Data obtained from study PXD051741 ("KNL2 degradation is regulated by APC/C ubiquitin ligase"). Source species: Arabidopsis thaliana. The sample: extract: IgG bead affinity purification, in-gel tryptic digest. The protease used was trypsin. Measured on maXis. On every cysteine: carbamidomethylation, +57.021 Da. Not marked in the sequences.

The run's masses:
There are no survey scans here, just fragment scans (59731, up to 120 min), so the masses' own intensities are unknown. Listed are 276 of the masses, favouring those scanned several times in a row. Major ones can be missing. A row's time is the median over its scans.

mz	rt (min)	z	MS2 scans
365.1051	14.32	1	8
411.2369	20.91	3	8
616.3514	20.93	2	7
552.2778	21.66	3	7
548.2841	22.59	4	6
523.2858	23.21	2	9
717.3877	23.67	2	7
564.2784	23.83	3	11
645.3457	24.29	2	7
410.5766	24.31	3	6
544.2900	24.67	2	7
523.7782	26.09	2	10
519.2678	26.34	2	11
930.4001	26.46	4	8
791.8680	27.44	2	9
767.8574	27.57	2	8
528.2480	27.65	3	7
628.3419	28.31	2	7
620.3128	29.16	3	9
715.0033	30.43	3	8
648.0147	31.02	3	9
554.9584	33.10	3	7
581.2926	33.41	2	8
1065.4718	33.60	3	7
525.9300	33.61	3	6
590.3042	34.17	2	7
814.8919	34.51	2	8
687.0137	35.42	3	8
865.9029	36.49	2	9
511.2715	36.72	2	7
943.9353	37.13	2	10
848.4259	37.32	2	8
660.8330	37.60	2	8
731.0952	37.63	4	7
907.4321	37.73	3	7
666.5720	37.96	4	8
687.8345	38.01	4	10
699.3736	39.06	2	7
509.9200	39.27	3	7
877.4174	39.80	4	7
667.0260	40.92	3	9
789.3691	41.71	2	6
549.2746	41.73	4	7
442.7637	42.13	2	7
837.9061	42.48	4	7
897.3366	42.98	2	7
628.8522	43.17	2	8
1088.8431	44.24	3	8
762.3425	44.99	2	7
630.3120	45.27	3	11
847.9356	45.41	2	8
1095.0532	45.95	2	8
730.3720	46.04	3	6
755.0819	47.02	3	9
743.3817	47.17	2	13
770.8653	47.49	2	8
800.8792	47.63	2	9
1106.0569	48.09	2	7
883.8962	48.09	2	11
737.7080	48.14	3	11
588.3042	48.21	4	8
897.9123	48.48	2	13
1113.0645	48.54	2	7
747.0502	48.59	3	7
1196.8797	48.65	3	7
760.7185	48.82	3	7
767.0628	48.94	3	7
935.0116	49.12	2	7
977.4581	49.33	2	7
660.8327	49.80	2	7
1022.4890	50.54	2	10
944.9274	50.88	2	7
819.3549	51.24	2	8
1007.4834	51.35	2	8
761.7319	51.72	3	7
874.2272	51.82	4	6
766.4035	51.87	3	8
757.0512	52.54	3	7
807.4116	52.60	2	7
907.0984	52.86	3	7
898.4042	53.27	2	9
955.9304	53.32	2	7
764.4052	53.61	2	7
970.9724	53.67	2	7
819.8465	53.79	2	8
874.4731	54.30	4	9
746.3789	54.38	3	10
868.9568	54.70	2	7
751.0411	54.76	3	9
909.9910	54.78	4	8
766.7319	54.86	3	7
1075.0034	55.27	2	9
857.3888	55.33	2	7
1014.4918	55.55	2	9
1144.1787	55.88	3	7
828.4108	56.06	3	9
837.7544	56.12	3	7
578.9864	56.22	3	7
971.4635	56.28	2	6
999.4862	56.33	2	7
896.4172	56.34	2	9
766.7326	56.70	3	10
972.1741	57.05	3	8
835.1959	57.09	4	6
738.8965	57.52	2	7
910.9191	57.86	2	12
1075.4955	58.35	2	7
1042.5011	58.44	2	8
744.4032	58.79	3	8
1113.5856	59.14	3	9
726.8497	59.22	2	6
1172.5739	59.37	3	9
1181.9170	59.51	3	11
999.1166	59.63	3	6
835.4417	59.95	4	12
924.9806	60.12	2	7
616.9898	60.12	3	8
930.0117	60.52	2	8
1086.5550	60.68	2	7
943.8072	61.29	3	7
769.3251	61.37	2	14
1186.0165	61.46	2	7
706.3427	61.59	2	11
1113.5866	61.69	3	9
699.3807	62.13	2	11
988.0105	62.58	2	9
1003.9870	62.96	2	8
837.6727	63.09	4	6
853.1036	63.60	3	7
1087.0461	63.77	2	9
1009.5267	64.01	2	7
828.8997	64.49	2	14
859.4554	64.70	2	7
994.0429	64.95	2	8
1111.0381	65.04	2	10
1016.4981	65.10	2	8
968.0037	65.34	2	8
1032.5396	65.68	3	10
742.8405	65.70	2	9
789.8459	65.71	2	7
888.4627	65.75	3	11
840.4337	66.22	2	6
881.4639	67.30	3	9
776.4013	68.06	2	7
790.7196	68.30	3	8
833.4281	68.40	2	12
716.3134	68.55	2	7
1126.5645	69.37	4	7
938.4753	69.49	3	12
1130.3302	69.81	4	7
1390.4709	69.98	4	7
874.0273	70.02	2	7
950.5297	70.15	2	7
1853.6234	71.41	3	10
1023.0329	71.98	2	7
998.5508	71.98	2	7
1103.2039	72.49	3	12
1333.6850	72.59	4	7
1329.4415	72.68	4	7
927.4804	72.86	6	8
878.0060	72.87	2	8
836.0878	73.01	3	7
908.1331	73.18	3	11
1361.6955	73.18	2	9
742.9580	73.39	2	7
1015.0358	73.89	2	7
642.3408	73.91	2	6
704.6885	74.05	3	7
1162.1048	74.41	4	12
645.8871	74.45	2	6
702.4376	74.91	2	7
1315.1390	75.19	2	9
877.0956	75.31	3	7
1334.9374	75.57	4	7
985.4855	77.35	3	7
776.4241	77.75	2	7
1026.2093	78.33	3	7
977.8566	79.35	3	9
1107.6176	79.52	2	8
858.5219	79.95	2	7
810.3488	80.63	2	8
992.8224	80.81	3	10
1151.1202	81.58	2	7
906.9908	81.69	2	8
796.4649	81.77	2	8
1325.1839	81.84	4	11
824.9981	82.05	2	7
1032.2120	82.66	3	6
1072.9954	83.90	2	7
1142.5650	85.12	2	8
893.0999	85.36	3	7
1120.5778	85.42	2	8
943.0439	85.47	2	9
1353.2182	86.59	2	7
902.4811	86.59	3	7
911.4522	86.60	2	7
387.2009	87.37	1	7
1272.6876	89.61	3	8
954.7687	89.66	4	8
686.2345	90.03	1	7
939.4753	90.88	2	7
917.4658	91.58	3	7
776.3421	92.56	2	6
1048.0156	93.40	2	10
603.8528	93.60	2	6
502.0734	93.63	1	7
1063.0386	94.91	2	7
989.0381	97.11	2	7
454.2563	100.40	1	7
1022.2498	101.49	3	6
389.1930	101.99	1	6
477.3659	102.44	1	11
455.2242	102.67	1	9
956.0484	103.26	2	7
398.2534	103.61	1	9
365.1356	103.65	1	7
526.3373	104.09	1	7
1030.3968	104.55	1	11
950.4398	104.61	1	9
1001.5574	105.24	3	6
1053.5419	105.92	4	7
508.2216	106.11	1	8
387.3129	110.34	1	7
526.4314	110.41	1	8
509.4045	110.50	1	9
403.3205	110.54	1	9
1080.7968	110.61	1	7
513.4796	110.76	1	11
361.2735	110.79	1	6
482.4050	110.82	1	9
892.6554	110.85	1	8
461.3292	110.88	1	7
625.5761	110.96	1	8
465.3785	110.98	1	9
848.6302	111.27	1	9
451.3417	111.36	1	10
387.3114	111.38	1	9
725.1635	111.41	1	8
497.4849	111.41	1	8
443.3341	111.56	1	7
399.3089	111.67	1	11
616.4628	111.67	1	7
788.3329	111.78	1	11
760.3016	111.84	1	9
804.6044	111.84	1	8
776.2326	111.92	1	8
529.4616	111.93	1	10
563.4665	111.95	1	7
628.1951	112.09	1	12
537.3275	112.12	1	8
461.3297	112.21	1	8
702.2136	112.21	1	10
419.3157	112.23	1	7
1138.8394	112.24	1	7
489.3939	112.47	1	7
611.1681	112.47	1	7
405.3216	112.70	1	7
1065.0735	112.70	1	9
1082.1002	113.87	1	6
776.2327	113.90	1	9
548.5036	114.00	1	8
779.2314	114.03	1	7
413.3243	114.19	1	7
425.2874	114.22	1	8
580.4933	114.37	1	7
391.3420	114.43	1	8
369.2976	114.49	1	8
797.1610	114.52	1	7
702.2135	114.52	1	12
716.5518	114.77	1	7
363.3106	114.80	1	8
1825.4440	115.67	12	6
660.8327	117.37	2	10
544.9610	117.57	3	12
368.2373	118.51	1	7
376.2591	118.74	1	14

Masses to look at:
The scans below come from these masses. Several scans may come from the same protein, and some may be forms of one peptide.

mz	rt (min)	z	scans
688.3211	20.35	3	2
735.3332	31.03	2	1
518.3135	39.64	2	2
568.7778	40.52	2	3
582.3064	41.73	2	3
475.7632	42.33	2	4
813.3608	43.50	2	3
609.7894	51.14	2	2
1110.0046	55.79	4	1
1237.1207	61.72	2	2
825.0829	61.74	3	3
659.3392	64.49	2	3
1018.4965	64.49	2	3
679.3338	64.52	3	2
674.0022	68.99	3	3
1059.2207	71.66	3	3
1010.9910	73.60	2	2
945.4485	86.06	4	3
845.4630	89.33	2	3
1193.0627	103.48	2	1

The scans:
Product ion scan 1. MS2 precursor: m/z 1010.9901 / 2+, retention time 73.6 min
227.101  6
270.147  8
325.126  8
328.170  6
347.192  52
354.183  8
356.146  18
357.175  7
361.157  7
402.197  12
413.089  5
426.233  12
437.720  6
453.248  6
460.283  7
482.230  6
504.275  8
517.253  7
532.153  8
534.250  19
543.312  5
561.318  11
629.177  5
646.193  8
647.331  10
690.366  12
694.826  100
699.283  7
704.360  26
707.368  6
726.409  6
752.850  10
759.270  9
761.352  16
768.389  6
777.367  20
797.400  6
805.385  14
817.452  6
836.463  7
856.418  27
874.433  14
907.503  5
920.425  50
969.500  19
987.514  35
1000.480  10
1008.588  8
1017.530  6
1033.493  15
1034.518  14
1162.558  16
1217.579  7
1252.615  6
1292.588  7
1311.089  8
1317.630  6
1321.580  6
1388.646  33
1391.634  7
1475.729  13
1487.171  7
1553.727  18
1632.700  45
Hits: none found

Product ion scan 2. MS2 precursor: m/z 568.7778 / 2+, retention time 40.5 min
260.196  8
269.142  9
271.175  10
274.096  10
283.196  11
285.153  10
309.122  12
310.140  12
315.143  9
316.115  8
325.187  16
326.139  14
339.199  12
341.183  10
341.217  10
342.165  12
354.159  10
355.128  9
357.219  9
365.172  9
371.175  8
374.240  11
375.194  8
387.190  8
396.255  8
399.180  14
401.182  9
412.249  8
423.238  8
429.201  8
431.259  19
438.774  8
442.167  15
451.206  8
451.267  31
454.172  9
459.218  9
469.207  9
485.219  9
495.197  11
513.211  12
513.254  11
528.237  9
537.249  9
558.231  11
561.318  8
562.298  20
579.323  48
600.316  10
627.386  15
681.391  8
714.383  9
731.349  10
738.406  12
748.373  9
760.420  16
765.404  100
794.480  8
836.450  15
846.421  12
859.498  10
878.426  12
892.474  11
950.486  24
Hits:
  ADNAWQYLR (prob. 0.99)
Source protein: Peroxisome biogenesis protein 5 (PEX5, Q9FMA3)
Fragment ions:
260.196  8 (unknown)
269.142  9 (unknown)
271.175  10 (y2-NH3)
274.096  10 (unknown)
283.196  11 (unknown)
285.153  10 (unknown)
309.122  12 (unknown)
310.140  12 (unknown)
315.143  9 (unknown)
316.115  8 (unknown)
325.187  16 (unknown)
326.139  14 (unknown)
339.199  12 (unknown)
341.183  10 (unknown)
341.217  10 (unknown)
342.165  12 (unknown)
354.159  10 (unknown)
355.128  9 (b4-NH3)
357.219  9 (unknown)
365.172  9 (unknown)
371.175  8 (unknown)
374.240  11 (unknown)
375.194  8 (unknown)
387.190  8 (unknown)
396.255  8 (unknown)
399.180  14 (unknown)
401.182  9 (unknown)
412.249  8 (unknown)
423.238  8 (unknown)
429.201  8 (unknown)
431.259  19 (unknown)
438.774  8 (unknown)
442.167  15 (unknown)
451.206  8 (unknown)
451.267  31 (y3)
454.172  9 (unknown)
459.218  9 (unknown)
469.207  9 (unknown)
485.219  9 (unknown)
495.197  11 (unknown)
513.211  12 (unknown)
513.254  11 (unknown)
528.237  9 (unknown)
537.249  9 (unknown)
558.231  11 (b5)
561.318  8 (y4-H2O)
562.298  20 (y4-NH3)
579.323  48 (y4)
600.316  10 (unknown)
627.386  15 (unknown)
681.391  8 (unknown)
714.383  9 (unknown)
731.349  10 (unknown)
738.406  12 (unknown)
748.373  9 (y5-NH3)
760.420  16 (unknown)
765.404  100 (y5)
794.480  8 (unknown)
836.450  15 (unknown)
846.421  12 (unknown)
859.498  10 (unknown)
878.426  12 (unknown)
892.474  11 (unknown)
950.486  24 (y7)

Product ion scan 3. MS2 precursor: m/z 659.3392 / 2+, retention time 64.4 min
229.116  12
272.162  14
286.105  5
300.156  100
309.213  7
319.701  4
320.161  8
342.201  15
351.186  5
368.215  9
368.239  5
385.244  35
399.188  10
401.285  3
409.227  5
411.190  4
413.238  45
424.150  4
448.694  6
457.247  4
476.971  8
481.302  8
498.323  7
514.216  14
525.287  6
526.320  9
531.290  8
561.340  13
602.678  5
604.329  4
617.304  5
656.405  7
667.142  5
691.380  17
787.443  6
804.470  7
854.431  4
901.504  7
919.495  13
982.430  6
Hits:
  [-17.0265]-QSSLDLMTQALK (prob. 0.90)
Source protein: Transcription factor 25 (At2g46900, A0A178VSX5)
Fragment ions:
229.116  12 (unknown)
272.162  14 (unknown)
286.105  5 (b3)
300.156  100 (unknown)
309.213  7 (unknown)
319.701  4 (unknown)
320.161  8 (unknown)
342.201  15 (unknown)
351.186  5 (unknown)
368.215  9 (unknown)
368.239  5 (unknown)
385.244  35 (unknown)
399.188  10 (b4)
401.285  3 (unknown)
409.227  5 (unknown)
411.190  4 (unknown)
413.238  45 (unknown)
424.150  4 (unknown)
448.694  6 (unknown)
457.247  4 (unknown)
476.971  8 (unknown)
481.302  8 (unknown)
498.323  7 (unknown)
514.216  14 (b5)
525.287  6 (unknown)
526.320  9 (unknown)
531.290  8 (unknown)
561.340  13 (unknown)
602.678  5 (unknown)
604.329  4 (unknown)
617.304  5 (unknown)
656.405  7 (unknown)
667.142  5 (unknown)
691.380  17 (y6)
787.443  6 (y7-NH3)
804.470  7 (y7)
854.431  4 (unknown)
901.504  7 (unknown)
919.495  13 (y8)
982.430  6 (unknown)

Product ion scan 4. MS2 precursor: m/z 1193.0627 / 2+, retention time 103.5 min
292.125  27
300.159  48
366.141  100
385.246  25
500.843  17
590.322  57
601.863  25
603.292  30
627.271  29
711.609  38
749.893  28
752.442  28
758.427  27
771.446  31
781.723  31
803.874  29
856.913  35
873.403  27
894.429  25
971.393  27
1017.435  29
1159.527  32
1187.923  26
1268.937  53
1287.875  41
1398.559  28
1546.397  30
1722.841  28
Hits: no peptide assigned

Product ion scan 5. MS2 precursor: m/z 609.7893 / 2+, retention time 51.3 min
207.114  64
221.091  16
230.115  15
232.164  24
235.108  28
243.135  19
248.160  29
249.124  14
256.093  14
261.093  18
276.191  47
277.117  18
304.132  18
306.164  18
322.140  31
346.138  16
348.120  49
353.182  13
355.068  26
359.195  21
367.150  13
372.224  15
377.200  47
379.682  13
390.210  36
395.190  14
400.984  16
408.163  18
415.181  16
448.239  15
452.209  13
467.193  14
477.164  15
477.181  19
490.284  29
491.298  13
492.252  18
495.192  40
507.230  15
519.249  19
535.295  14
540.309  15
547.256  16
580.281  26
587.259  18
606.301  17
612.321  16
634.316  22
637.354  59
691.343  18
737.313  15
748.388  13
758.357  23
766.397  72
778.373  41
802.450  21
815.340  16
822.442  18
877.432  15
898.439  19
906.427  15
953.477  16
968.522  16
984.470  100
Hits:
  SFSMEFLETK (prob. 0.99)
Source protein: Transcription factor 25 (At2g46900, A0A178VSX5)
Fragment ions:
207.114  64 (a2)
221.091  16 (unknown)
230.115  15 (unknown)
232.164  24 (unknown)
235.108  28 (b2)
243.135  19 (unknown)
248.160  29 (y2)
249.124  14 (unknown)
256.093  14 (unknown)
261.093  18 (unknown)
276.191  47 (unknown)
277.117  18 (unknown)
304.132  18 (b3-H2O)
306.164  18 (unknown)
322.140  31 (b3)
346.138  16 (unknown)
348.120  49 (int. SME)
353.182  13 (unknown)
355.068  26 (unknown)
359.195  21 (y3-H2O)
367.150  13 (unknown)
372.224  15 (unknown)
377.200  47 (y3)
379.682  13 (unknown)
390.210  36 (unknown)
395.190  14 (unknown)
400.984  16 (unknown)
408.163  18 (unknown)
415.181  16 (unknown)
448.239  15 (unknown)
452.209  13 (unknown)
467.193  14 (unknown)
477.164  15 (unknown)
477.181  19 (unknown)
490.284  29 (y4)
491.298  13 (unknown)
492.252  18 (unknown)
495.192  40 (int. FSME)
507.230  15 (unknown)
519.249  19 (unknown)
535.295  14 (unknown)
540.309  15 (unknown)
547.256  16 (unknown)
580.281  26 (unknown)
587.259  18 (unknown)
606.301  17 (unknown)
612.321  16 (unknown)
634.316  22 (unknown)
637.354  59 (y5)
691.343  18 (unknown)
737.313  15 (unknown)
748.388  13 (y6-H2O)
758.357  23 (unknown)
766.397  72 (y6)
778.373  41 (unknown)
802.450  21 (unknown)
815.340  16 (unknown)
822.442  18 (unknown)
877.432  15 (unknown)
898.439  19 (unknown)
906.427  15 (unknown)
953.477  16 (unknown)
968.522  16 (unknown)
984.470  100 (y8)

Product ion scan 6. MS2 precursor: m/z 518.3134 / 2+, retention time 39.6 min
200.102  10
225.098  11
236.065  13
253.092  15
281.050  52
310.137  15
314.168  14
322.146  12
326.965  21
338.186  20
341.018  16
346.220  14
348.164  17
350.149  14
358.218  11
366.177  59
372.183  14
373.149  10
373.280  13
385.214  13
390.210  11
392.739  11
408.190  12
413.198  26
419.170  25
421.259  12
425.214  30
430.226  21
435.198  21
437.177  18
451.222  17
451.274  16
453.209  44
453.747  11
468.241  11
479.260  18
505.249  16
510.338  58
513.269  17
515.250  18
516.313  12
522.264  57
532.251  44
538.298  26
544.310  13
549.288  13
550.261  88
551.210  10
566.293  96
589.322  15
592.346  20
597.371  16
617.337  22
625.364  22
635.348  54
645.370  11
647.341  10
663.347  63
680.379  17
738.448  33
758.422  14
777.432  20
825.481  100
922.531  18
Hits:
  IPSLDHLIK (prob. 0.99)
Source protein: Transcription factor 25 (At2g46900, A0A178VSX5)
Fragment ions:
200.102  10 (unknown)
225.098  11 (unknown)
236.065  13 (unknown)
253.092  15 (unknown)
281.050  52 (unknown)
310.137  15 (unknown)
314.168  14 (unknown)
322.146  12 (unknown)
326.965  21 (unknown)
338.186  20 (unknown)
341.018  16 (unknown)
346.220  14 (unknown)
348.164  17 (unknown)
350.149  14 (unknown)
358.218  11 (unknown)
366.177  59 (int. LDH)
372.183  14 (unknown)
373.149  10 (unknown)
373.280  13 (y3)
385.214  13 (unknown)
390.210  11 (unknown)
392.739  11 (unknown)
408.190  12 (unknown)
413.198  26 (unknown)
419.170  25 (unknown)
421.259  12 (unknown)
425.214  30 (unknown)
430.226  21 (unknown)
435.198  21 (unknown)
437.177  18 (unknown)
451.222  17 (unknown)
451.274  16 (unknown)
453.209  44 (int. SLDH)
453.747  11 (unknown)
468.241  11 (unknown)
479.260  18 (int. LDHL)
505.249  16 (unknown)
510.338  58 (y4)
513.269  17 (unknown)
515.250  18 (unknown)
516.313  12 (unknown)
522.264  57 (unknown)
532.251  44 (unknown)
538.298  26 (unknown)
544.310  13 (unknown)
549.288  13 (unknown)
550.261  88 (int. PSLDH)
551.210  10 (unknown)
566.293  96 (unknown)
589.322  15 (unknown)
592.346  20 (unknown)
597.371  16 (unknown)
617.337  22 (unknown)
625.364  22 (y5)
635.348  54 (a6)
645.370  11 (unknown)
647.341  10 (unknown)
663.347  63 (b6)
680.379  17 (unknown)
738.448  33 (y6)
758.422  14 (b7-H2O)
777.432  20 (unknown)
825.481  100 (y7)
922.531  18 (y8)

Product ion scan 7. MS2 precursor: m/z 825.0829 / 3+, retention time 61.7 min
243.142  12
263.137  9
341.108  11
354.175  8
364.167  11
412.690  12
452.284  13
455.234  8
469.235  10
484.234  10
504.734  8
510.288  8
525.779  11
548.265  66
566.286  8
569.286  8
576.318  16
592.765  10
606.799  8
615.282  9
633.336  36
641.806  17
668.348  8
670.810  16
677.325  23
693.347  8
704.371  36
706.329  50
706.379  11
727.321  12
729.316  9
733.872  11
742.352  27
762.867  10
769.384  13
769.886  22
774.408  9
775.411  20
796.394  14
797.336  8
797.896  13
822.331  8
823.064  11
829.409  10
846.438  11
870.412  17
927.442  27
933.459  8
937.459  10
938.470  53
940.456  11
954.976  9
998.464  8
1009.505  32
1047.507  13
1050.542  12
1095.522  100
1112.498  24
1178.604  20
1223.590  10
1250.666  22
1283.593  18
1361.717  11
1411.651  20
Hits:
  SLPGSELDQPLLQPGAQGSEFFR (prob. 0.90)
Source protein: Peroxisome biogenesis protein 5 (PEX5, Q9FMA3)
Fragment ions:
243.142  12 (unknown)
263.137  9 (unknown)
341.108  11 (unknown)
354.175  8 (int. QPGA)
364.167  11 (unknown)
412.690  12 (unknown)
452.284  13 (int. QPLL)
455.234  8 (unknown)
469.235  10 (unknown)
484.234  10 (unknown)
504.734  8 (unknown)
510.288  8 (unknown)
525.779  11 (unknown)
548.265  66 (y10++)
566.286  8 (unknown)
569.286  8 (unknown)
576.318  16 (unknown)
592.765  10 (unknown)
606.799  8 (unknown)
615.282  9 (unknown)
633.336  36 (unknown)
641.806  17 (unknown)
668.348  8 (unknown)
670.810  16 (unknown)
677.325  23 (unknown)
693.347  8 (unknown)
704.371  36 (unknown)
706.329  50 (unknown)
706.379  11 (unknown)
727.321  12 (unknown)
729.316  9 (unknown)
733.872  11 (unknown)
742.352  27 (y6)
762.867  10 (unknown)
769.384  13 (unknown)
769.886  22 (unknown)
774.408  9 (unknown)
775.411  20 (unknown)
796.394  14 (unknown)
797.336  8 (unknown)
797.896  13 (unknown)
822.331  8 (unknown)
823.064  11 (unknown)
829.409  10 (unknown)
846.438  11 (unknown)
870.412  17 (y7)
927.442  27 (b9)
933.459  8 (unknown)
937.459  10 (unknown)
938.470  53 (unknown)
940.456  11 (unknown)
954.976  9 (unknown)
998.464  8 (y9)
1009.505  32 (unknown)
1047.507  13 (unknown)
1050.542  12 (unknown)
1095.522  100 (y10)
1112.498  24 (unknown)
1178.604  20 (unknown)
1223.590  10 (y11)
1250.666  22 (b12)
1283.593  18 (unknown)
1361.717  11 (unknown)
1411.651  20 (unknown)
Probable second peptide in the scan: SATAHEEAMLAIGALAYAAGPNFAK, 3+, precursor 825.75. Ions: 576.318 is y5 | 633.336 is y6 | 704.371 is y7 | 775.411 is y8 | 938.470 is y9 | 1009.505 is y10 | 1112.498 is b11

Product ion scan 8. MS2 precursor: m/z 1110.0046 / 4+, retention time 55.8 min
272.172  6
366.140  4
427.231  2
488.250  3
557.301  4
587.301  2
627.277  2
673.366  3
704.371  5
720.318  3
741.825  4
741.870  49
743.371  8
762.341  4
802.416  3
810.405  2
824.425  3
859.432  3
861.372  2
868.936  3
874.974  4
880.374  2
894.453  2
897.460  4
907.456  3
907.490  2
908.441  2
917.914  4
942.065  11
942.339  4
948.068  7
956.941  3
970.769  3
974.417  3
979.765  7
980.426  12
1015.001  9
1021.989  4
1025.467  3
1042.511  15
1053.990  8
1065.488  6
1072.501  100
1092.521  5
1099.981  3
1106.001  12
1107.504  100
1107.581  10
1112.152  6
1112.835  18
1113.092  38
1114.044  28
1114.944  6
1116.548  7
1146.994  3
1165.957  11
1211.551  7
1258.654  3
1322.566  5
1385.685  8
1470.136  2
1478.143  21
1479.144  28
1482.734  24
Hits:
  LEAFSSENNQYSHLSTHDFSDSM[+15.9949]PTLPPDNLQNFVADPR (prob. 0.60)
Source protein: Transcription factor 25 (At2g46900, A0A178VSX5), if the peptide is right
Fragment ions:
272.172  6 (y2)
366.140  4 (unknown)
427.231  2 (unknown)
488.250  3 (unknown)
557.301  4 (y5)
587.301  2 (y10++)
627.277  2 (unknown)
673.366  3 (unknown)
704.371  5 (y6)
720.318  3 (unknown)
741.825  4 (unknown)
741.870  49 (y13++)
743.371  8 (unknown)
762.341  4 (unknown)
802.416  3 (unknown)
810.405  2 (unknown)
824.425  3 (unknown)
859.432  3 (unknown)
861.372  2 (b8-NH3)
868.936  3 (unknown)
874.974  4 (unknown)
880.374  2 (unknown)
894.453  2 (unknown)
897.460  4 (y16++)
907.456  3 (unknown)
907.490  2 (unknown)
908.441  2 (unknown)
917.914  4 (unknown)
942.065  11 (unknown)
942.339  4 (unknown)
948.068  7 (b25+++)
956.941  3 (unknown)
970.769  3 (unknown)
974.417  3 (b9-H2O)
979.765  7 (unknown)
980.426  12 (unknown)
1015.001  9 (unknown)
1021.989  4 (unknown)
1025.467  3 (unknown)
1042.511  15 (unknown)
1053.990  8 (unknown)
1065.488  6 (unknown)
1072.501  100 (unknown)
1092.521  5 (unknown)
1099.981  3 (unknown)
1106.001  12 (unknown)
1107.504  100 (unknown)
1107.581  10 (unknown)
1112.152  6 (unknown)
1112.835  18 (unknown)
1113.092  38 (unknown)
1114.044  28 (unknown)
1114.944  6 (unknown)
1116.548  7 (unknown)
1146.994  3 (unknown)
1165.957  11 (unknown)
1211.551  7 (unknown)
1258.654  3 (unknown)
1322.566  5 (b23++)
1385.685  8 (y12)
1470.136  2 (unknown)
1478.143  21 (b26++)
1479.144  28 (unknown)
1482.734  24 (y13)

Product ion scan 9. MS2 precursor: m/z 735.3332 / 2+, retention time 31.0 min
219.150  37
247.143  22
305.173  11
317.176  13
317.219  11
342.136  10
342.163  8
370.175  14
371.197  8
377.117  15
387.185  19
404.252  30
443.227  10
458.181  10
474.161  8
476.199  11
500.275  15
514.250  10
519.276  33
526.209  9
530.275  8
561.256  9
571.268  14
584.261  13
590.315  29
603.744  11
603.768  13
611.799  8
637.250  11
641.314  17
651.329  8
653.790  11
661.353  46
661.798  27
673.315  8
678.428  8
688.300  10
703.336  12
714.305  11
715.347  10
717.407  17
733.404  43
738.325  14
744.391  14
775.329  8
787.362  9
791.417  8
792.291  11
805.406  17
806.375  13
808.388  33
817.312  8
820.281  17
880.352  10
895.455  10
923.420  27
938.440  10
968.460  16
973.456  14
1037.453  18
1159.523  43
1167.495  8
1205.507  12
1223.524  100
Hits:
  FVGENDM[+15.9949]AADSIGK (prob. 0.99)
Source protein: Transcription factor 25 (At2g46900, A0A178VSX5)
Fragment ions:
219.150  37 (a2)
247.143  22 (b2)
305.173  11 (unknown)
317.176  13 (unknown)
317.219  11 (y3)
342.136  10 (unknown)
342.163  8 (unknown)
370.175  14 (unknown)
371.197  8 (unknown)
377.117  15 (unknown)
387.185  19 (int. ADSI)
404.252  30 (y4)
443.227  10 (unknown)
458.181  10 (unknown)
474.161  8 (unknown)
476.199  11 (unknown)
500.275  15 (unknown)
514.250  10 (unknown)
519.276  33 (y5)
526.209  9 (unknown)
530.275  8 (unknown)
561.256  9 (unknown)
571.268  14 (unknown)
584.261  13 (unknown)
590.315  29 (y6)
603.744  11 (unknown)
603.768  13 (unknown)
611.799  8 (unknown)
637.250  11 (unknown)
641.314  17 (unknown)
651.329  8 (unknown)
653.790  11 (unknown)
661.353  46 (y7)
661.798  27 (y13++)
673.315  8 (unknown)
678.428  8 (unknown)
688.300  10 (unknown)
703.336  12 (precursor-CH4SO++)
714.305  11 (unknown)
715.347  10 (unknown)
717.407  17 (unknown)
733.404  43 (unknown)
738.325  14 (unknown)
744.391  14 (y8-CH4SO)
775.329  8 (unknown)
787.362  9 (unknown)
791.417  8 (unknown)
792.291  11 (b7-NH3)
805.406  17 (unknown)
806.375  13 (unknown)
808.388  33 (y8)
817.312  8 (unknown)
820.281  17 (unknown)
880.352  10 (b8)
895.455  10 (unknown)
923.420  27 (y9)
938.440  10 (unknown)
968.460  16 (unknown)
973.456  14 (y10-CH4SO)
1037.453  18 (y10)
1159.523  43 (y12-CH4SO)
1167.495  8 (unknown)
1205.507  12 (y12-H2O)
1223.524  100 (y12)

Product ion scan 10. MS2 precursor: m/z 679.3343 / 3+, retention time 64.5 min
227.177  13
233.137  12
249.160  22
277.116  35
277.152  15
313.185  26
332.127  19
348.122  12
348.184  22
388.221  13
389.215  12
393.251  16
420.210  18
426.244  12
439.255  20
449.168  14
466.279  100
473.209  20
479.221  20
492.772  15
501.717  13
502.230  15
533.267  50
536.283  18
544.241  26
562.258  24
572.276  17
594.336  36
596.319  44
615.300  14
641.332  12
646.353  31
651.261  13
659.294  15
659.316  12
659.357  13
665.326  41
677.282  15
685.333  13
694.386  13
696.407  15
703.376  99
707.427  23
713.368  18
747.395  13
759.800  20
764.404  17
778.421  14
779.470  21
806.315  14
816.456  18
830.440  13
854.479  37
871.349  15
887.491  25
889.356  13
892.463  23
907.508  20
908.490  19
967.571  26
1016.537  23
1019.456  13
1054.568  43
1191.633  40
Hits:
  AEM[+15.9949]TLDETLEALGLNANSK (prob. 0.99)
Source protein: Transcription factor 25 (At2g46900, A0A178VSX5)
Fragment ions:
227.177  13 (unknown)
233.137  12 (unknown)
249.160  22 (unknown)
277.116  35 (unknown)
277.152  15 (unknown)
313.185  26 (unknown)
332.127  19 (unknown)
348.122  12 (b3)
348.184  22 (y3)
388.221  13 (unknown)
389.215  12 (unknown)
393.251  16 (unknown)
420.210  18 (unknown)
426.244  12 (unknown)
439.255  20 (unknown)
449.168  14 (b4)
466.279  100 (unknown)
473.209  20 (unknown)
479.221  20 (unknown)
492.772  15 (unknown)
501.717  13 (unknown)
502.230  15 (unknown)
533.267  50 (y5)
536.283  18 (unknown)
544.241  26 (b5-H2O)
562.258  24 (b5)
572.276  17 (unknown)
594.336  36 (unknown)
596.319  44 (unknown)
615.300  14 (unknown)
641.332  12 (unknown)
646.353  31 (y6)
651.261  13 (unknown)
659.294  15 (unknown)
659.316  12 (unknown)
659.357  13 (unknown)
665.326  41 (unknown)
677.282  15 (b6)
685.333  13 (unknown)
694.386  13 (unknown)
696.407  15 (unknown)
703.376  99 (y7)
707.427  23 (unknown)
713.368  18 (unknown)
747.395  13 (unknown)
759.800  20 (unknown)
764.404  17 (unknown)
778.421  14 (unknown)
779.470  21 (unknown)
806.315  14 (b7)
816.456  18 (y8)
830.440  13 (unknown)
854.479  37 (unknown)
871.349  15 (unknown)
887.491  25 (y9)
889.356  13 (b8-H2O)
892.463  23 (unknown)
907.508  20 (unknown)
908.490  19 (unknown)
967.571  26 (unknown)
1016.537  23 (y10)
1019.456  13 (unknown)
1054.568  43 (unknown)
1191.633  40 (unknown)

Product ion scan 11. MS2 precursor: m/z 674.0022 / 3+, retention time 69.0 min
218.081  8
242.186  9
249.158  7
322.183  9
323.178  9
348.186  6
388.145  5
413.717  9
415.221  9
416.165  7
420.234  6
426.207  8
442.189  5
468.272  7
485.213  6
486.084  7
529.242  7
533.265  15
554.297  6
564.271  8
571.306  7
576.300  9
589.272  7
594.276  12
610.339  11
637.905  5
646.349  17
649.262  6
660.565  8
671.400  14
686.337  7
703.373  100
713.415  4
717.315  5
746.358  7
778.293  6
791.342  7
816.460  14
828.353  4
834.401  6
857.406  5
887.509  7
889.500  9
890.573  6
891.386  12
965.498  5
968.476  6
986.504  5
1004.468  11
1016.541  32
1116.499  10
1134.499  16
Against scan 10, this peptide measures about 16.00 Da lighter. Recurring here: that scan's y3, y5, y6, y7, y8, y9 and y10.
Hits:
  AEMTLDETLEALGLNANSK (prob. 0.90)
Source protein: Transcription factor 25 (At2g46900, A0A178VSX5)
Fragment ions:
218.081  8 (unknown)
242.186  9 (unknown)
249.158  7 (unknown)
322.183  9 (unknown)
323.178  9 (unknown)
348.186  6 (y3)
388.145  5 (unknown)
413.717  9 (unknown)
415.221  9 (int. TLEA)
416.165  7 (unknown)
420.234  6 (unknown)
426.207  8 (unknown)
442.189  5 (unknown)
468.272  7 (unknown)
485.213  6 (unknown)
486.084  7 (unknown)
529.242  7 (unknown)
533.265  15 (y5)
554.297  6 (unknown)
564.271  8 (unknown)
571.306  7 (unknown)
576.300  9 (unknown)
589.272  7 (unknown)
594.276  12 (unknown)
610.339  11 (unknown)
637.905  5 (unknown)
646.349  17 (y6)
649.262  6 (unknown)
660.565  8 (unknown)
671.400  14 (unknown)
686.337  7 (y7-NH3)
703.373  100 (y7)
713.415  4 (unknown)
717.315  5 (unknown)
746.358  7 (unknown)
778.293  6 (unknown)
791.342  7 (unknown)
816.460  14 (y8)
828.353  4 (unknown)
834.401  6 (unknown)
857.406  5 (unknown)
887.509  7 (y9)
889.500  9 (unknown)
890.573  6 (unknown)
891.386  12 (b8)
965.498  5 (unknown)
968.476  6 (unknown)
986.504  5 (unknown)
1004.468  11 (b9)
1016.541  32 (y10)
1116.499  10 (unknown)
1134.499  16 (unknown)

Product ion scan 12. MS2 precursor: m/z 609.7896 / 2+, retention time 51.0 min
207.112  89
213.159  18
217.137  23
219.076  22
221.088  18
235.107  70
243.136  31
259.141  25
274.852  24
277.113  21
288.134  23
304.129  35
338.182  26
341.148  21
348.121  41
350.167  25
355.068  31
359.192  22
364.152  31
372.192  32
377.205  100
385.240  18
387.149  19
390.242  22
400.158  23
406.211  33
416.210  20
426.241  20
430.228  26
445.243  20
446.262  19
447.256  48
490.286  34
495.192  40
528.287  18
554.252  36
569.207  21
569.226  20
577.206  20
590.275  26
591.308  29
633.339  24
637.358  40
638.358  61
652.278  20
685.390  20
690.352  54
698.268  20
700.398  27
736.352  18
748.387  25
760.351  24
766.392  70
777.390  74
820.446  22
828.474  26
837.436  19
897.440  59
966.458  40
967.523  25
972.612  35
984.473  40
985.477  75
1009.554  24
The same precursor as scan 5 and at about the same time. Shared peaks include scan 5's b2, y3, y4, y5, y6 and y8.
Hits:
  SFSMEFLETK (prob. 0.99)
Source protein: Transcription factor 25 (At2g46900, A0A178VSX5)
Fragment ions:
207.112  89 (a2)
213.159  18 (unknown)
217.137  23 (unknown)
219.076  22 (unknown)
221.088  18 (unknown)
235.107  70 (b2)
243.136  31 (unknown)
259.141  25 (unknown)
274.852  24 (unknown)
277.113  21 (unknown)
288.134  23 (unknown)
304.129  35 (b3-H2O)
338.182  26 (unknown)
341.148  21 (unknown)
348.121  41 (int. SME)
350.167  25 (unknown)
355.068  31 (unknown)
359.192  22 (y3-H2O)
364.152  31 (unknown)
372.192  32 (unknown)
377.205  100 (y3)
385.240  18 (unknown)
387.149  19 (unknown)
390.242  22 (unknown)
400.158  23 (unknown)
406.211  33 (unknown)
416.210  20 (unknown)
426.241  20 (unknown)
430.228  26 (unknown)
445.243  20 (unknown)
446.262  19 (unknown)
447.256  48 (unknown)
490.286  34 (y4)
495.192  40 (int. FSME)
528.287  18 (unknown)
554.252  36 (unknown)
569.207  21 (unknown)
569.226  20 (unknown)
577.206  20 (unknown)
590.275  26 (unknown)
591.308  29 (unknown)
633.339  24 (unknown)
637.358  40 (y5)
638.358  61 (unknown)
652.278  20 (unknown)
685.390  20 (unknown)
690.352  54 (unknown)
698.268  20 (unknown)
700.398  27 (unknown)
736.352  18 (unknown)
748.387  25 (y6-H2O)
760.351  24 (unknown)
766.392  70 (y6)
777.390  74 (unknown)
820.446  22 (unknown)
828.474  26 (unknown)
837.436  19 (unknown)
897.440  59 (y7)
966.458  40 (y8-H2O)
967.523  25 (unknown)
972.612  35 (unknown)
984.473  40 (y8)
985.477  75 (unknown)
1009.554  24 (unknown)

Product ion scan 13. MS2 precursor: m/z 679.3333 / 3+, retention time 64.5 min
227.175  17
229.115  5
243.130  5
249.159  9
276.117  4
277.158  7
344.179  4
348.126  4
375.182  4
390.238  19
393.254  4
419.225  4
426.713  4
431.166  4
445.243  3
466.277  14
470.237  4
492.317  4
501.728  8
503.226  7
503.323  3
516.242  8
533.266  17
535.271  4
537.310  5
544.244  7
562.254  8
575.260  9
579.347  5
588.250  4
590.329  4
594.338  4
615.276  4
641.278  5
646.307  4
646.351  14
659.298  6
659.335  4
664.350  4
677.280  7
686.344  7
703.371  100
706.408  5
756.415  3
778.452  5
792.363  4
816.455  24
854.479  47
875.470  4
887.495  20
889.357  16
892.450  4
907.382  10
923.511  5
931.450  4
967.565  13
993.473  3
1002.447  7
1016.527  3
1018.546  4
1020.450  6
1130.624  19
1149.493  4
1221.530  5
The same precursor as scan 10 and at about the same time. Recurring here: scan 10's b5, b6, y5, y6, y7, y8, y9 and y10.
Hits:
  AEM[+15.9949]TLDETLEALGLNANSK (prob. 0.99)
Source protein: Transcription factor 25 (At2g46900, A0A178VSX5)
Fragment ions:
227.175  17 (unknown)
229.115  5 (unknown)
243.130  5 (unknown)
249.159  9 (unknown)
276.117  4 (unknown)
277.158  7 (unknown)
344.179  4 (int. ETL)
348.126  4 (b3)
375.182  4 (unknown)
390.238  19 (unknown)
393.254  4 (unknown)
419.225  4 (y4)
426.713  4 (unknown)
431.166  4 (unknown)
445.243  3 (unknown)
466.277  14 (unknown)
470.237  4 (unknown)
492.317  4 (unknown)
501.728  8 (unknown)
503.226  7 (unknown)
503.323  3 (unknown)
516.242  8 (y5-NH3)
533.266  17 (y5)
535.271  4 (unknown)
537.310  5 (unknown)
544.244  7 (b5-H2O)
562.254  8 (b5)
575.260  9 (unknown)
579.347  5 (unknown)
588.250  4 (unknown)
590.329  4 (unknown)
594.338  4 (unknown)
615.276  4 (unknown)
641.278  5 (unknown)
646.307  4 (unknown)
646.351  14 (y6)
659.298  6 (unknown)
659.335  4 (unknown)
664.350  4 (unknown)
677.280  7 (b6)
686.344  7 (y7-NH3)
703.371  100 (y7)
706.408  5 (unknown)
756.415  3 (unknown)
778.452  5 (unknown)
792.363  4 (unknown)
816.455  24 (y8)
854.479  47 (unknown)
875.470  4 (unknown)
887.495  20 (y9)
889.357  16 (b8-H2O)
892.450  4 (unknown)
907.382  10 (unknown)
923.511  5 (unknown)
931.450  4 (unknown)
967.565  13 (unknown)
993.473  3 (unknown)
1002.447  7 (b9-H2O)
1016.527  3 (y10)
1018.546  4 (unknown)
1020.450  6 (b9)
1130.624  19 (unknown)
1149.493  4 (b10)
1221.530  5 (unknown)
Probable second peptide in the scan: ILYIFQSVFVK, 2+, precursor 678.90. Ions: 227.175 is b2 | 390.238 is b3 | 492.317 is y4 | 503.323 is b4 | 579.347 is y5 | 778.452 is b6 | 854.479 is y7 | 967.565 is y8 | 1130.624 is y9

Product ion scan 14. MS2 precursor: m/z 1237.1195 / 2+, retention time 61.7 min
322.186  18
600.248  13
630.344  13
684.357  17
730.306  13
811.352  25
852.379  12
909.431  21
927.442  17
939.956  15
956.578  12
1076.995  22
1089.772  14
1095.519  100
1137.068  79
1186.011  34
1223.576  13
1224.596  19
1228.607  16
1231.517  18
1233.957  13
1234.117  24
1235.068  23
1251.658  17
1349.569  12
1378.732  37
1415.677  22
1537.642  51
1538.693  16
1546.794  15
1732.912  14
The same neutral mass as scan 7, in a different charge state and at about the same time. The peaks in common include scan 7's b9, y10 and y11.
Hits:
  SLPGSELDQPLLQPGAQGSEFFR (prob. 0.90)
Source protein: Peroxisome biogenesis protein 5 (PEX5, Q9FMA3)
Fragment ions:
322.186  18 (y2)
600.248  13 (unknown)
630.344  13 (unknown)
684.357  17 (b7)
730.306  13 (unknown)
811.352  25 (unknown)
852.379  12 (unknown)
909.431  21 (b9-H2O)
927.442  17 (b9)
939.956  15 (unknown)
956.578  12 (unknown)
1076.995  22 (unknown)
1089.772  14 (unknown)
1095.519  100 (y10)
1137.068  79 (y21++)
1186.011  34 (unknown)
1223.576  13 (y11)
1224.596  19 (unknown)
1228.607  16 (precursor-NH3++)
1231.517  18 (unknown)
1233.957  13 (unknown)
1234.117  24 (unknown)
1235.068  23 (unknown)
1251.658  17 (unknown)
1349.569  12 (unknown)
1378.732  37 (b13)
1415.677  22 (unknown)
1537.642  51 (unknown)
1538.693  16 (unknown)
1546.794  15 (y14)
1732.912  14 (unknown)

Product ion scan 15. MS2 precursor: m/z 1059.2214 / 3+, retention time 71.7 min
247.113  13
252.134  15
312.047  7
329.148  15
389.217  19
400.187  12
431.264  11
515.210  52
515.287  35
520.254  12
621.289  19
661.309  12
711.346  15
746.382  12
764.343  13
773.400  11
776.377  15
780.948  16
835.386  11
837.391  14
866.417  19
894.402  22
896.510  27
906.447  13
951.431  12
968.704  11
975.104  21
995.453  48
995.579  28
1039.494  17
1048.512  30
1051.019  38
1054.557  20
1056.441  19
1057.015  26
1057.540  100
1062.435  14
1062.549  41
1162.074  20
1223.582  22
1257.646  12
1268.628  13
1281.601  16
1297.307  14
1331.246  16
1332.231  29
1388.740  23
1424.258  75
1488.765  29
Hits:
  AQEADPTNLEVLLALGVSHTNELEQATALK (prob. 0.60)
Source protein: Peroxisome biogenesis protein 5 (PEX5, Q9FMA3), if the peptide is right
Fragment ions:
247.113  13 (unknown)
252.134  15 (unknown)
312.047  7 (unknown)
329.148  15 (b3)
389.217  19 (unknown)
400.187  12 (b4)
431.264  11 (unknown)
515.210  52 (b5)
515.287  35 (unknown)
520.254  12 (unknown)
621.289  19 (unknown)
661.309  12 (unknown)
711.346  15 (unknown)
746.382  12 (unknown)
764.343  13 (unknown)
773.400  11 (unknown)
776.377  15 (unknown)
780.948  16 (unknown)
835.386  11 (unknown)
837.391  14 (unknown)
866.417  19 (unknown)
894.402  22 (unknown)
896.510  27 (unknown)
906.447  13 (unknown)
951.431  12 (unknown)
968.704  11 (unknown)
975.104  21 (unknown)
995.453  48 (unknown)
995.579  28 (unknown)
1039.494  17 (unknown)
1048.512  30 (unknown)
1051.019  38 (unknown)
1054.557  20 (unknown)
1056.441  19 (unknown)
1057.015  26 (unknown)
1057.540  100 (unknown)
1062.435  14 (unknown)
1062.549  41 (unknown)
1162.074  20 (unknown)
1223.582  22 (unknown)
1257.646  12 (unknown)
1268.628  13 (unknown)
1281.601  16 (unknown)
1297.307  14 (unknown)
1331.246  16 (y25++)
1332.231  29 (unknown)
1388.740  23 (y26++)
1424.258  75 (y27++)
1488.765  29 (y28++)

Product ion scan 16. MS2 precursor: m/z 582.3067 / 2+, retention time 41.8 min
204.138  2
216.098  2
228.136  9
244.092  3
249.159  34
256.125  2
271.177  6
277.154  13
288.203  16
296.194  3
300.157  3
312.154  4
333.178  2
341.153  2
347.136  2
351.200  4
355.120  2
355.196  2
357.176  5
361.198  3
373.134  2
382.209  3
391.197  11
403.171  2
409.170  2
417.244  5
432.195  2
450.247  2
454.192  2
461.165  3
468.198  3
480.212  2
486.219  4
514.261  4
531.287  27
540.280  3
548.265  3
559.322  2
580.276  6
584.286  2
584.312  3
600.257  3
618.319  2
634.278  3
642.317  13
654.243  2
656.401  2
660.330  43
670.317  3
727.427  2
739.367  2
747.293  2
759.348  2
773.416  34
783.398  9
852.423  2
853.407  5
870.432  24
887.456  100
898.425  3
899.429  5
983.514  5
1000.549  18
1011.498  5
Hits:
  YLNLENELR (prob. 0.99)
Source protein: Transcription factor 25 (At2g46900, A0A178VSX5)
Fragment ions:
204.138  2 (unknown)
216.098  2 (int. EN-CO)
228.136  9 (int. LN)
244.092  3 (int. EN)
249.159  34 (a2)
256.125  2 (unknown)
271.177  6 (y2-NH3)
277.154  13 (b2)
288.203  16 (y2)
296.194  3 (unknown)
300.157  3 (unknown)
312.154  4 (unknown)
333.178  2 (unknown)
341.153  2 (unknown)
347.136  2 (unknown)
351.200  4 (unknown)
355.120  2 (unknown)
355.196  2 (unknown)
357.176  5 (int. NLE)
361.198  3 (unknown)
373.134  2 (int. ENE)
382.209  3 (unknown)
391.197  11 (b3)
403.171  2 (unknown)
409.170  2 (unknown)
417.244  5 (y3)
432.195  2 (unknown)
450.247  2 (unknown)
454.192  2 (unknown)
461.165  3 (unknown)
468.198  3 (unknown)
480.212  2 (unknown)
486.219  4 (int. LENE)
514.261  4 (y4-NH3)
531.287  27 (y4)
540.280  3 (unknown)
548.265  3 (unknown)
559.322  2 (unknown)
580.276  6 (unknown)
584.286  2 (unknown)
584.312  3 (unknown)
600.257  3 (unknown)
618.319  2 (unknown)
634.278  3 (unknown)
642.317  13 (y5-H2O)
654.243  2 (unknown)
656.401  2 (unknown)
660.330  43 (y5)
670.317  3 (unknown)
727.427  2 (unknown)
739.367  2 (unknown)
747.293  2 (unknown)
759.348  2 (unknown)
773.416  34 (y6)
783.398  9 (unknown)
852.423  2 (unknown)
853.407  5 (unknown)
870.432  24 (y7-NH3)
887.456  100 (y7)
898.425  3 (unknown)
899.429  5 (unknown)
983.514  5 (y8-NH3)
1000.549  18 (y8)
1011.498  5 (unknown)

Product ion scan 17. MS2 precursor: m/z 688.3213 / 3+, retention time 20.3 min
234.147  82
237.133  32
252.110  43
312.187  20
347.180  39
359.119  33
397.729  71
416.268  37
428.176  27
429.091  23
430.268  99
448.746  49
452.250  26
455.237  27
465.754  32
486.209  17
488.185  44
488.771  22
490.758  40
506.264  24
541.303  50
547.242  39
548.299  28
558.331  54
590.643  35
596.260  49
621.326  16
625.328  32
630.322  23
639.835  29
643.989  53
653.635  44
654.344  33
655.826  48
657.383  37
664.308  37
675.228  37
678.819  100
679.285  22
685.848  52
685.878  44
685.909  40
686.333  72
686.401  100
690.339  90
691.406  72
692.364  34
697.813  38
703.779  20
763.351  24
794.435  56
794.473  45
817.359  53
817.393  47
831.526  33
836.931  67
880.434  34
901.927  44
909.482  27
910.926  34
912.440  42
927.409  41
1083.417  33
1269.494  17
Hits:
  NEDADHQSSVADHVQPVSK (prob. 0.99)
Source protein: Transcription factor 25 (At2g46900, A0A178VSX5)
Fragment ions:
234.147  82 (y2)
237.133  32 (unknown)
252.110  43 (unknown)
312.187  20 (unknown)
347.180  39 (unknown)
359.119  33 (b3)
397.729  71 (y7++)
416.268  37 (unknown)
428.176  27 (unknown)
429.091  23 (unknown)
430.268  99 (y4)
448.746  49 (unknown)
452.250  26 (unknown)
455.237  27 (y8++)
465.754  32 (unknown)
486.209  17 (unknown)
488.185  44 (unknown)
488.771  22 (unknown)
490.758  40 (y9++)
506.264  24 (unknown)
541.303  50 (y5-NH3)
547.242  39 (unknown)
548.299  28 (unknown)
558.331  54 (y5)
590.643  35 (unknown)
596.260  49 (unknown)
621.326  16 (unknown)
625.328  32 (unknown)
630.322  23 (unknown)
639.835  29 (unknown)
643.989  53 (unknown)
653.635  44 (unknown)
654.344  33 (unknown)
655.826  48 (unknown)
657.383  37 (y6)
664.308  37 (unknown)
675.228  37 (unknown)
678.819  100 (unknown)
679.285  22 (unknown)
685.848  52 (unknown)
685.878  44 (unknown)
685.909  40 (unknown)
686.333  72 (unknown)
686.401  100 (unknown)
690.339  90 (unknown)
691.406  72 (unknown)
692.364  34 (unknown)
697.813  38 (unknown)
703.779  20 (b13++)
763.351  24 (unknown)
794.435  56 (unknown)
794.473  45 (unknown)
817.359  53 (b15++)
817.393  47 (y15++)
831.526  33 (unknown)
836.931  67 (unknown)
880.434  34 (unknown)
901.927  44 (y17-NH3++)
909.482  27 (y8)
910.926  34 (unknown)
912.440  42 (unknown)
927.409  41 (unknown)
1083.417  33 (b10)
1269.494  17 (b12)

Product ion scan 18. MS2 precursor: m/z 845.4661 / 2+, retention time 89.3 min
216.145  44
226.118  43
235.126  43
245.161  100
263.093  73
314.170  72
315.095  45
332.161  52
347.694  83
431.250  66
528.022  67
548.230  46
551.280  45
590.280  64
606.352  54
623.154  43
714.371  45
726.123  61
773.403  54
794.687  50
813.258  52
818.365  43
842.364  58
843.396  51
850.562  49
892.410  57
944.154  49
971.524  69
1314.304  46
Hits: unknown

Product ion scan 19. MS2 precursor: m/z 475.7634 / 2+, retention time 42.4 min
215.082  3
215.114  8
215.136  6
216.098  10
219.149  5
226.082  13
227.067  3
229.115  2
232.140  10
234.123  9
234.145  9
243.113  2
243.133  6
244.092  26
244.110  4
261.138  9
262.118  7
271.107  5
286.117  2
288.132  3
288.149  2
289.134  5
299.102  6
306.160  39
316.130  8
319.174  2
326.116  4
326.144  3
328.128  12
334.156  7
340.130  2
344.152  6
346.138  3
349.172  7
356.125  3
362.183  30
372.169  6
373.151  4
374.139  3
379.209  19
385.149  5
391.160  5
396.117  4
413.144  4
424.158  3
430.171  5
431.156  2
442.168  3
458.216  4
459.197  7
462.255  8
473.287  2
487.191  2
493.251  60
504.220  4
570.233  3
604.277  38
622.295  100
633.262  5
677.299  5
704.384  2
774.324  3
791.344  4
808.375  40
Hits:
  FVLEIDSK (prob. 0.90)
Source protein: Transcription factor 25 (At2g46900, A0A178VSX5)
Fragment ions:
215.082  3 (unknown)
215.114  8 (unknown)
215.136  6 (unknown)
216.098  10 (unknown)
219.149  5 (a2)
226.082  13 (unknown)
227.067  3 (unknown)
229.115  2 (unknown)
232.140  10 (unknown)
234.123  9 (unknown)
234.145  9 (y2)
243.113  2 (unknown)
243.133  6 (unknown)
244.092  26 (unknown)
244.110  4 (unknown)
261.138  9 (unknown)
262.118  7 (unknown)
271.107  5 (unknown)
286.117  2 (unknown)
288.132  3 (unknown)
288.149  2 (unknown)
289.134  5 (unknown)
299.102  6 (unknown)
306.160  39 (unknown)
316.130  8 (unknown)
319.174  2 (unknown)
326.116  4 (unknown)
326.144  3 (unknown)
328.128  12 (unknown)
334.156  7 (unknown)
340.130  2 (unknown)
344.152  6 (unknown)
346.138  3 (unknown)
349.172  7 (y3)
356.125  3 (unknown)
362.183  30 (unknown)
372.169  6 (unknown)
373.151  4 (unknown)
374.139  3 (unknown)
379.209  19 (unknown)
385.149  5 (unknown)
391.160  5 (unknown)
396.117  4 (unknown)
413.144  4 (unknown)
424.158  3 (unknown)
430.171  5 (unknown)
431.156  2 (unknown)
442.168  3 (unknown)
458.216  4 (unknown)
459.197  7 (unknown)
462.255  8 (y4)
473.287  2 (unknown)
487.191  2 (unknown)
493.251  60 (unknown)
504.220  4 (unknown)
570.233  3 (unknown)
604.277  38 (unknown)
622.295  100 (unknown)
633.262  5 (unknown)
677.299  5 (unknown)
704.384  2 (y6)
774.324  3 (unknown)
791.344  4 (unknown)
808.375  40 (unknown)

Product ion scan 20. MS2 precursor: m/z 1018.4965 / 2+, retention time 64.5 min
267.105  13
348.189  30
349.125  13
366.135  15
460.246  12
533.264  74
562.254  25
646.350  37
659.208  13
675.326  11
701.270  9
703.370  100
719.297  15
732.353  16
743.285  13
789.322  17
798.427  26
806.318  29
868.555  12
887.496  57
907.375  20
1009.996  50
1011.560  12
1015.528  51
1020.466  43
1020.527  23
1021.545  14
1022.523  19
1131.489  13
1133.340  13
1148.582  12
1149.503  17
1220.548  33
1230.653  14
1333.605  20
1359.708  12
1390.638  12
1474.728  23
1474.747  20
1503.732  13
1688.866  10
Same neutral mass as scan 13, at another charge and at about the same time. The peaks in common include scan 13's b5, b9, b10, y5, y6, y7 and y9.
Hits:
  AEM[+15.9949]TLDETLEALGLNANSK (prob. 0.99)
Source protein: Transcription factor 25 (At2g46900, A0A178VSX5)
Fragment ions:
267.105  13 (unknown)
348.189  30 (y3)
349.125  13 (unknown)
366.135  15 (unknown)
460.246  12 (unknown)
533.264  74 (y5)
562.254  25 (b5)
646.350  37 (y6)
659.208  13 (unknown)
675.326  11 (unknown)
701.270  9 (unknown)
703.370  100 (y7)
719.297  15 (unknown)
732.353  16 (unknown)
743.285  13 (unknown)
789.322  17 (unknown)
798.427  26 (unknown)
806.318  29 (b7)
868.555  12 (unknown)
887.496  57 (y9)
907.375  20 (b8)
1009.996  50 (precursor-NH3++)
1011.560  12 (unknown)
1015.528  51 (unknown)
1020.466  43 (b9)
1020.527  23 (unknown)
1021.545  14 (unknown)
1022.523  19 (unknown)
1131.489  13 (b10-H2O)
1133.340  13 (unknown)
1148.582  12 (unknown)
1149.503  17 (b10)
1220.548  33 (b11)
1230.653  14 (y12)
1333.605  20 (b12)
1359.708  12 (y13)
1390.638  12 (b13)
1474.728  23 (unknown)
1474.747  20 (y14)
1503.732  13 (b14)
1688.866  10 (y16)

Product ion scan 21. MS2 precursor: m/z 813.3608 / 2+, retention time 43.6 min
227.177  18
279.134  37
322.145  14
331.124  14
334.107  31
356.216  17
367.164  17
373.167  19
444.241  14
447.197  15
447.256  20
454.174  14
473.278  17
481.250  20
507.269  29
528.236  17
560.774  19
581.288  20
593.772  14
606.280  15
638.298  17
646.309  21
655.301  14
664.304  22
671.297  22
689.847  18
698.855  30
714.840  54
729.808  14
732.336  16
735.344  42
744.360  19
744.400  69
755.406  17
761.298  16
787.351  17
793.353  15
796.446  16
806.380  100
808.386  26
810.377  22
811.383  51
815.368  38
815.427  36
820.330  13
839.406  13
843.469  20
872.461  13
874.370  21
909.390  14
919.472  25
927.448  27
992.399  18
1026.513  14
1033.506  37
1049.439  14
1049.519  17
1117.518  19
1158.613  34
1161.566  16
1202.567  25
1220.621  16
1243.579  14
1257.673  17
Hits:
  SMDMQNIAAMEQTR (prob. 0.99)
Source protein: Peroxisome biogenesis protein 5 (PEX5, Q9FMA3)
Fragment ions:
227.177  18 (unknown)
279.134  37 (unknown)
322.145  14 (unknown)
331.124  14 (unknown)
334.107  31 (b3)
356.216  17 (unknown)
367.164  17 (unknown)
373.167  19 (unknown)
444.241  14 (unknown)
447.197  15 (unknown)
447.256  20 (unknown)
454.174  14 (unknown)
473.278  17 (unknown)
481.250  20 (unknown)
507.269  29 (unknown)
528.236  17 (unknown)
560.774  19 (unknown)
581.288  20 (y10++)
593.772  14 (unknown)
606.280  15 (unknown)
638.298  17 (y11-NH3++)
646.309  21 (unknown)
655.301  14 (unknown)
664.304  22 (y5)
671.297  22 (unknown)
689.847  18 (unknown)
698.855  30 (unknown)
714.840  54 (unknown)
729.808  14 (unknown)
732.336  16 (unknown)
735.344  42 (y6)
744.360  19 (unknown)
744.400  69 (unknown)
755.406  17 (unknown)
761.298  16 (unknown)
787.351  17 (unknown)
793.353  15 (unknown)
796.446  16 (unknown)
806.380  100 (y7)
808.386  26 (unknown)
810.377  22 (unknown)
811.383  51 (unknown)
815.368  38 (unknown)
815.427  36 (unknown)
820.330  13 (b7)
839.406  13 (unknown)
843.469  20 (unknown)
872.461  13 (unknown)
874.370  21 (unknown)
909.390  14 (unknown)
919.472  25 (y8)
927.448  27 (unknown)
992.399  18 (unknown)
1026.513  14 (unknown)
1033.506  37 (y9)
1049.439  14 (unknown)
1049.519  17 (unknown)
1117.518  19 (unknown)
1158.613  34 (unknown)
1161.566  16 (y10)
1202.567  25 (unknown)
1220.621  16 (unknown)
1243.579  14 (unknown)
1257.673  17 (unknown)

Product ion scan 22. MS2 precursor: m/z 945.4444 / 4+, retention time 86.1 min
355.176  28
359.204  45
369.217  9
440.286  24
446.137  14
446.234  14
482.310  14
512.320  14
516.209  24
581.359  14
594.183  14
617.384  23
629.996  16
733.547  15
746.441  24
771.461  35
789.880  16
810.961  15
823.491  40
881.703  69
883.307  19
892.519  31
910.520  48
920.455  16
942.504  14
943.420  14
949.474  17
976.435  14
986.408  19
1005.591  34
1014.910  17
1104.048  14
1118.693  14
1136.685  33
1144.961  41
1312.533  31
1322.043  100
Hits:
  SPLAVLIESILPWANFGDGEDEIAHDAHHQPDNNG (prob. 0.60)
Source protein: Transcription factor 25 (At2g46900, A0A178VSX5), if the peptide is right
Fragment ions:
355.176  28 (int. PWA)
359.204  45 (unknown)
369.217  9 (b4)
440.286  24 (unknown)
446.137  14 (unknown)
446.234  14 (unknown)
482.310  14 (unknown)
512.320  14 (unknown)
516.209  24 (y5)
581.359  14 (b6)
594.183  14 (unknown)
617.384  23 (unknown)
629.996  16 (unknown)
733.547  15 (unknown)
746.441  24 (unknown)
771.461  35 (unknown)
789.880  16 (unknown)
810.961  15 (unknown)
823.491  40 (b8)
881.703  69 (y24+++)
883.307  19 (unknown)
892.519  31 (b9-H2O)
910.520  48 (b9)
920.455  16 (unknown)
942.504  14 (unknown)
943.420  14 (unknown)
949.474  17 (unknown)
976.435  14 (unknown)
986.408  19 (unknown)
1005.591  34 (b10-H2O)
1014.910  17 (unknown)
1104.048  14 (unknown)
1118.693  14 (b11-H2O)
1136.685  33 (b11)
1144.961  41 (y21++)
1312.533  31 (y12)
1322.043  100 (y24++)

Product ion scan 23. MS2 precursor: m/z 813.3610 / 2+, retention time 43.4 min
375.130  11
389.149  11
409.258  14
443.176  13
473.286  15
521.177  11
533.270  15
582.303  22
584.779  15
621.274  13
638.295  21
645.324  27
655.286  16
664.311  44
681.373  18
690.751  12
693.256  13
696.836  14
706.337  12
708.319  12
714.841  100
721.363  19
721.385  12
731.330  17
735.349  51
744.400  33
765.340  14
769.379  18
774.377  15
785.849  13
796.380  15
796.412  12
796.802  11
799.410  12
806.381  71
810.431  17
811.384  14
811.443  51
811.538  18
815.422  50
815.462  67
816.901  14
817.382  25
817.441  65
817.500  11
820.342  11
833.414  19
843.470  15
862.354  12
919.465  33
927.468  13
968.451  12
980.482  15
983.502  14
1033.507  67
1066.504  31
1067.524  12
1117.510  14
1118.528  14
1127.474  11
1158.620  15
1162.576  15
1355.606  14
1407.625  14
The same precursor as scan 21 and at about the same time. The peaks in common include that scan's b7, y5, y6, y7, y8 and y9.
Hits:
  SMDMQNIAAMEQTR (prob. 0.99)
Source protein: Peroxisome biogenesis protein 5 (PEX5, Q9FMA3)
Fragment ions:
375.130  11 (unknown)
389.149  11 (int. MEQ)
409.258  14 (unknown)
443.176  13 (unknown)
473.286  15 (unknown)
521.177  11 (unknown)
533.270  15 (y4)
582.303  22 (unknown)
584.779  15 (unknown)
621.274  13 (unknown)
638.295  21 (y11-NH3++)
645.324  27 (unknown)
655.286  16 (unknown)
664.311  44 (y5)
681.373  18 (unknown)
690.751  12 (unknown)
693.256  13 (unknown)
696.836  14 (unknown)
706.337  12 (unknown)
708.319  12 (unknown)
714.841  100 (unknown)
721.363  19 (unknown)
721.385  12 (unknown)
731.330  17 (unknown)
735.349  51 (y6)
744.400  33 (unknown)
765.340  14 (unknown)
769.379  18 (unknown)
774.377  15 (unknown)
785.849  13 (unknown)
796.380  15 (unknown)
796.412  12 (unknown)
796.802  11 (unknown)
799.410  12 (unknown)
806.381  71 (y7)
810.431  17 (unknown)
811.384  14 (unknown)
811.443  51 (unknown)
811.538  18 (unknown)
815.422  50 (unknown)
815.462  67 (unknown)
816.901  14 (unknown)
817.382  25 (unknown)
817.441  65 (unknown)
817.500  11 (unknown)
820.342  11 (b7)
833.414  19 (unknown)
843.470  15 (unknown)
862.354  12 (unknown)
919.465  33 (y8)
927.468  13 (unknown)
968.451  12 (unknown)
980.482  15 (unknown)
983.502  14 (unknown)
1033.507  67 (y9)
1066.504  31 (unknown)
1067.524  12 (unknown)
1117.510  14 (unknown)
1118.528  14 (unknown)
1127.474  11 (unknown)
1158.620  15 (unknown)
1162.576  15 (unknown)
1355.606  14 (unknown)
1407.625  14 (y12)

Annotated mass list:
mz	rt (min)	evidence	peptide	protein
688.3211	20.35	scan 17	NEDADHQSSVADHVQPVSK	Transcription factor 25 (A0A178VSX5)
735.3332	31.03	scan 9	FVGENDM[+15.9949]AADSIGK	Transcription factor 25 (A0A178VSX5)
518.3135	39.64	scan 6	IPSLDHLIK	Transcription factor 25 (A0A178VSX5)
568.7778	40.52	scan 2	ADNAWQYLR	PEX5
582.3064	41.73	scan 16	YLNLENELR	Transcription factor 25 (A0A178VSX5)
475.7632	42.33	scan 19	FVLEIDSK	Transcription factor 25 (A0A178VSX5)
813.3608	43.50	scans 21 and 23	SMDMQNIAAMEQTR	PEX5
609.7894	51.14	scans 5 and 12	SFSMEFLETK	Transcription factor 25 (A0A178VSX5)
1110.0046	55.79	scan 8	LEAFSSENNQYSHLSTHDFSDSM[+15.9949]PTLPPDNLQNFVADPR (uncertain)	Transcription factor 25 (A0A178VSX5), if the peptide is right
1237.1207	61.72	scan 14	SLPGSELDQPLLQPGAQGSEFFR	PEX5
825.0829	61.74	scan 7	SLPGSELDQPLLQPGAQGSEFFR	PEX5
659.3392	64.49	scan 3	[-17.0265]-QSSLDLMTQALK	Transcription factor 25 (A0A178VSX5)
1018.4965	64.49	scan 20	AEM[+15.9949]TLDETLEALGLNANSK	Transcription factor 25 (A0A178VSX5)
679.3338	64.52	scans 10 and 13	AEM[+15.9949]TLDETLEALGLNANSK	Transcription factor 25 (A0A178VSX5)
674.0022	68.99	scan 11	AEMTLDETLEALGLNANSK	Transcription factor 25 (A0A178VSX5)
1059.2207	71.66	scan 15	AQEADPTNLEVLLALGVSHTNELEQATALK (uncertain)	PEX5, if the peptide is right
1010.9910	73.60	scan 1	unknown	-
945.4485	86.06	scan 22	SPLAVLIESILPWANFGDGEDEIAHDAHHQPDNNG (uncertain)	Transcription factor 25 (A0A178VSX5), if the peptide is right
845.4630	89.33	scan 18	unknown	-
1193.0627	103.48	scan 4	unknown	-

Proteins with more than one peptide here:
- Scans 2, 7, 14, 21 and 23: 3 peptides of Peroxisome biogenesis protein 5 (PEX5, Q9FMA3). These scans cover residues 67-89, 288-301 and 691-699 of its 728 residues. Scan 15 may belong here too.
- Scans 3, 5, 6, 9, 10, 11, 12, 13, 16, 17, 19 and 20: 8 peptides of Transcription factor 25 (At2g46900, A0A178VSX5). These scans cover residues 65-83, 104-122, 143-159, 211-220, 276-289, 425-436 and 472-480 of its 627 residues. Scans 8 and 22 may belong here too.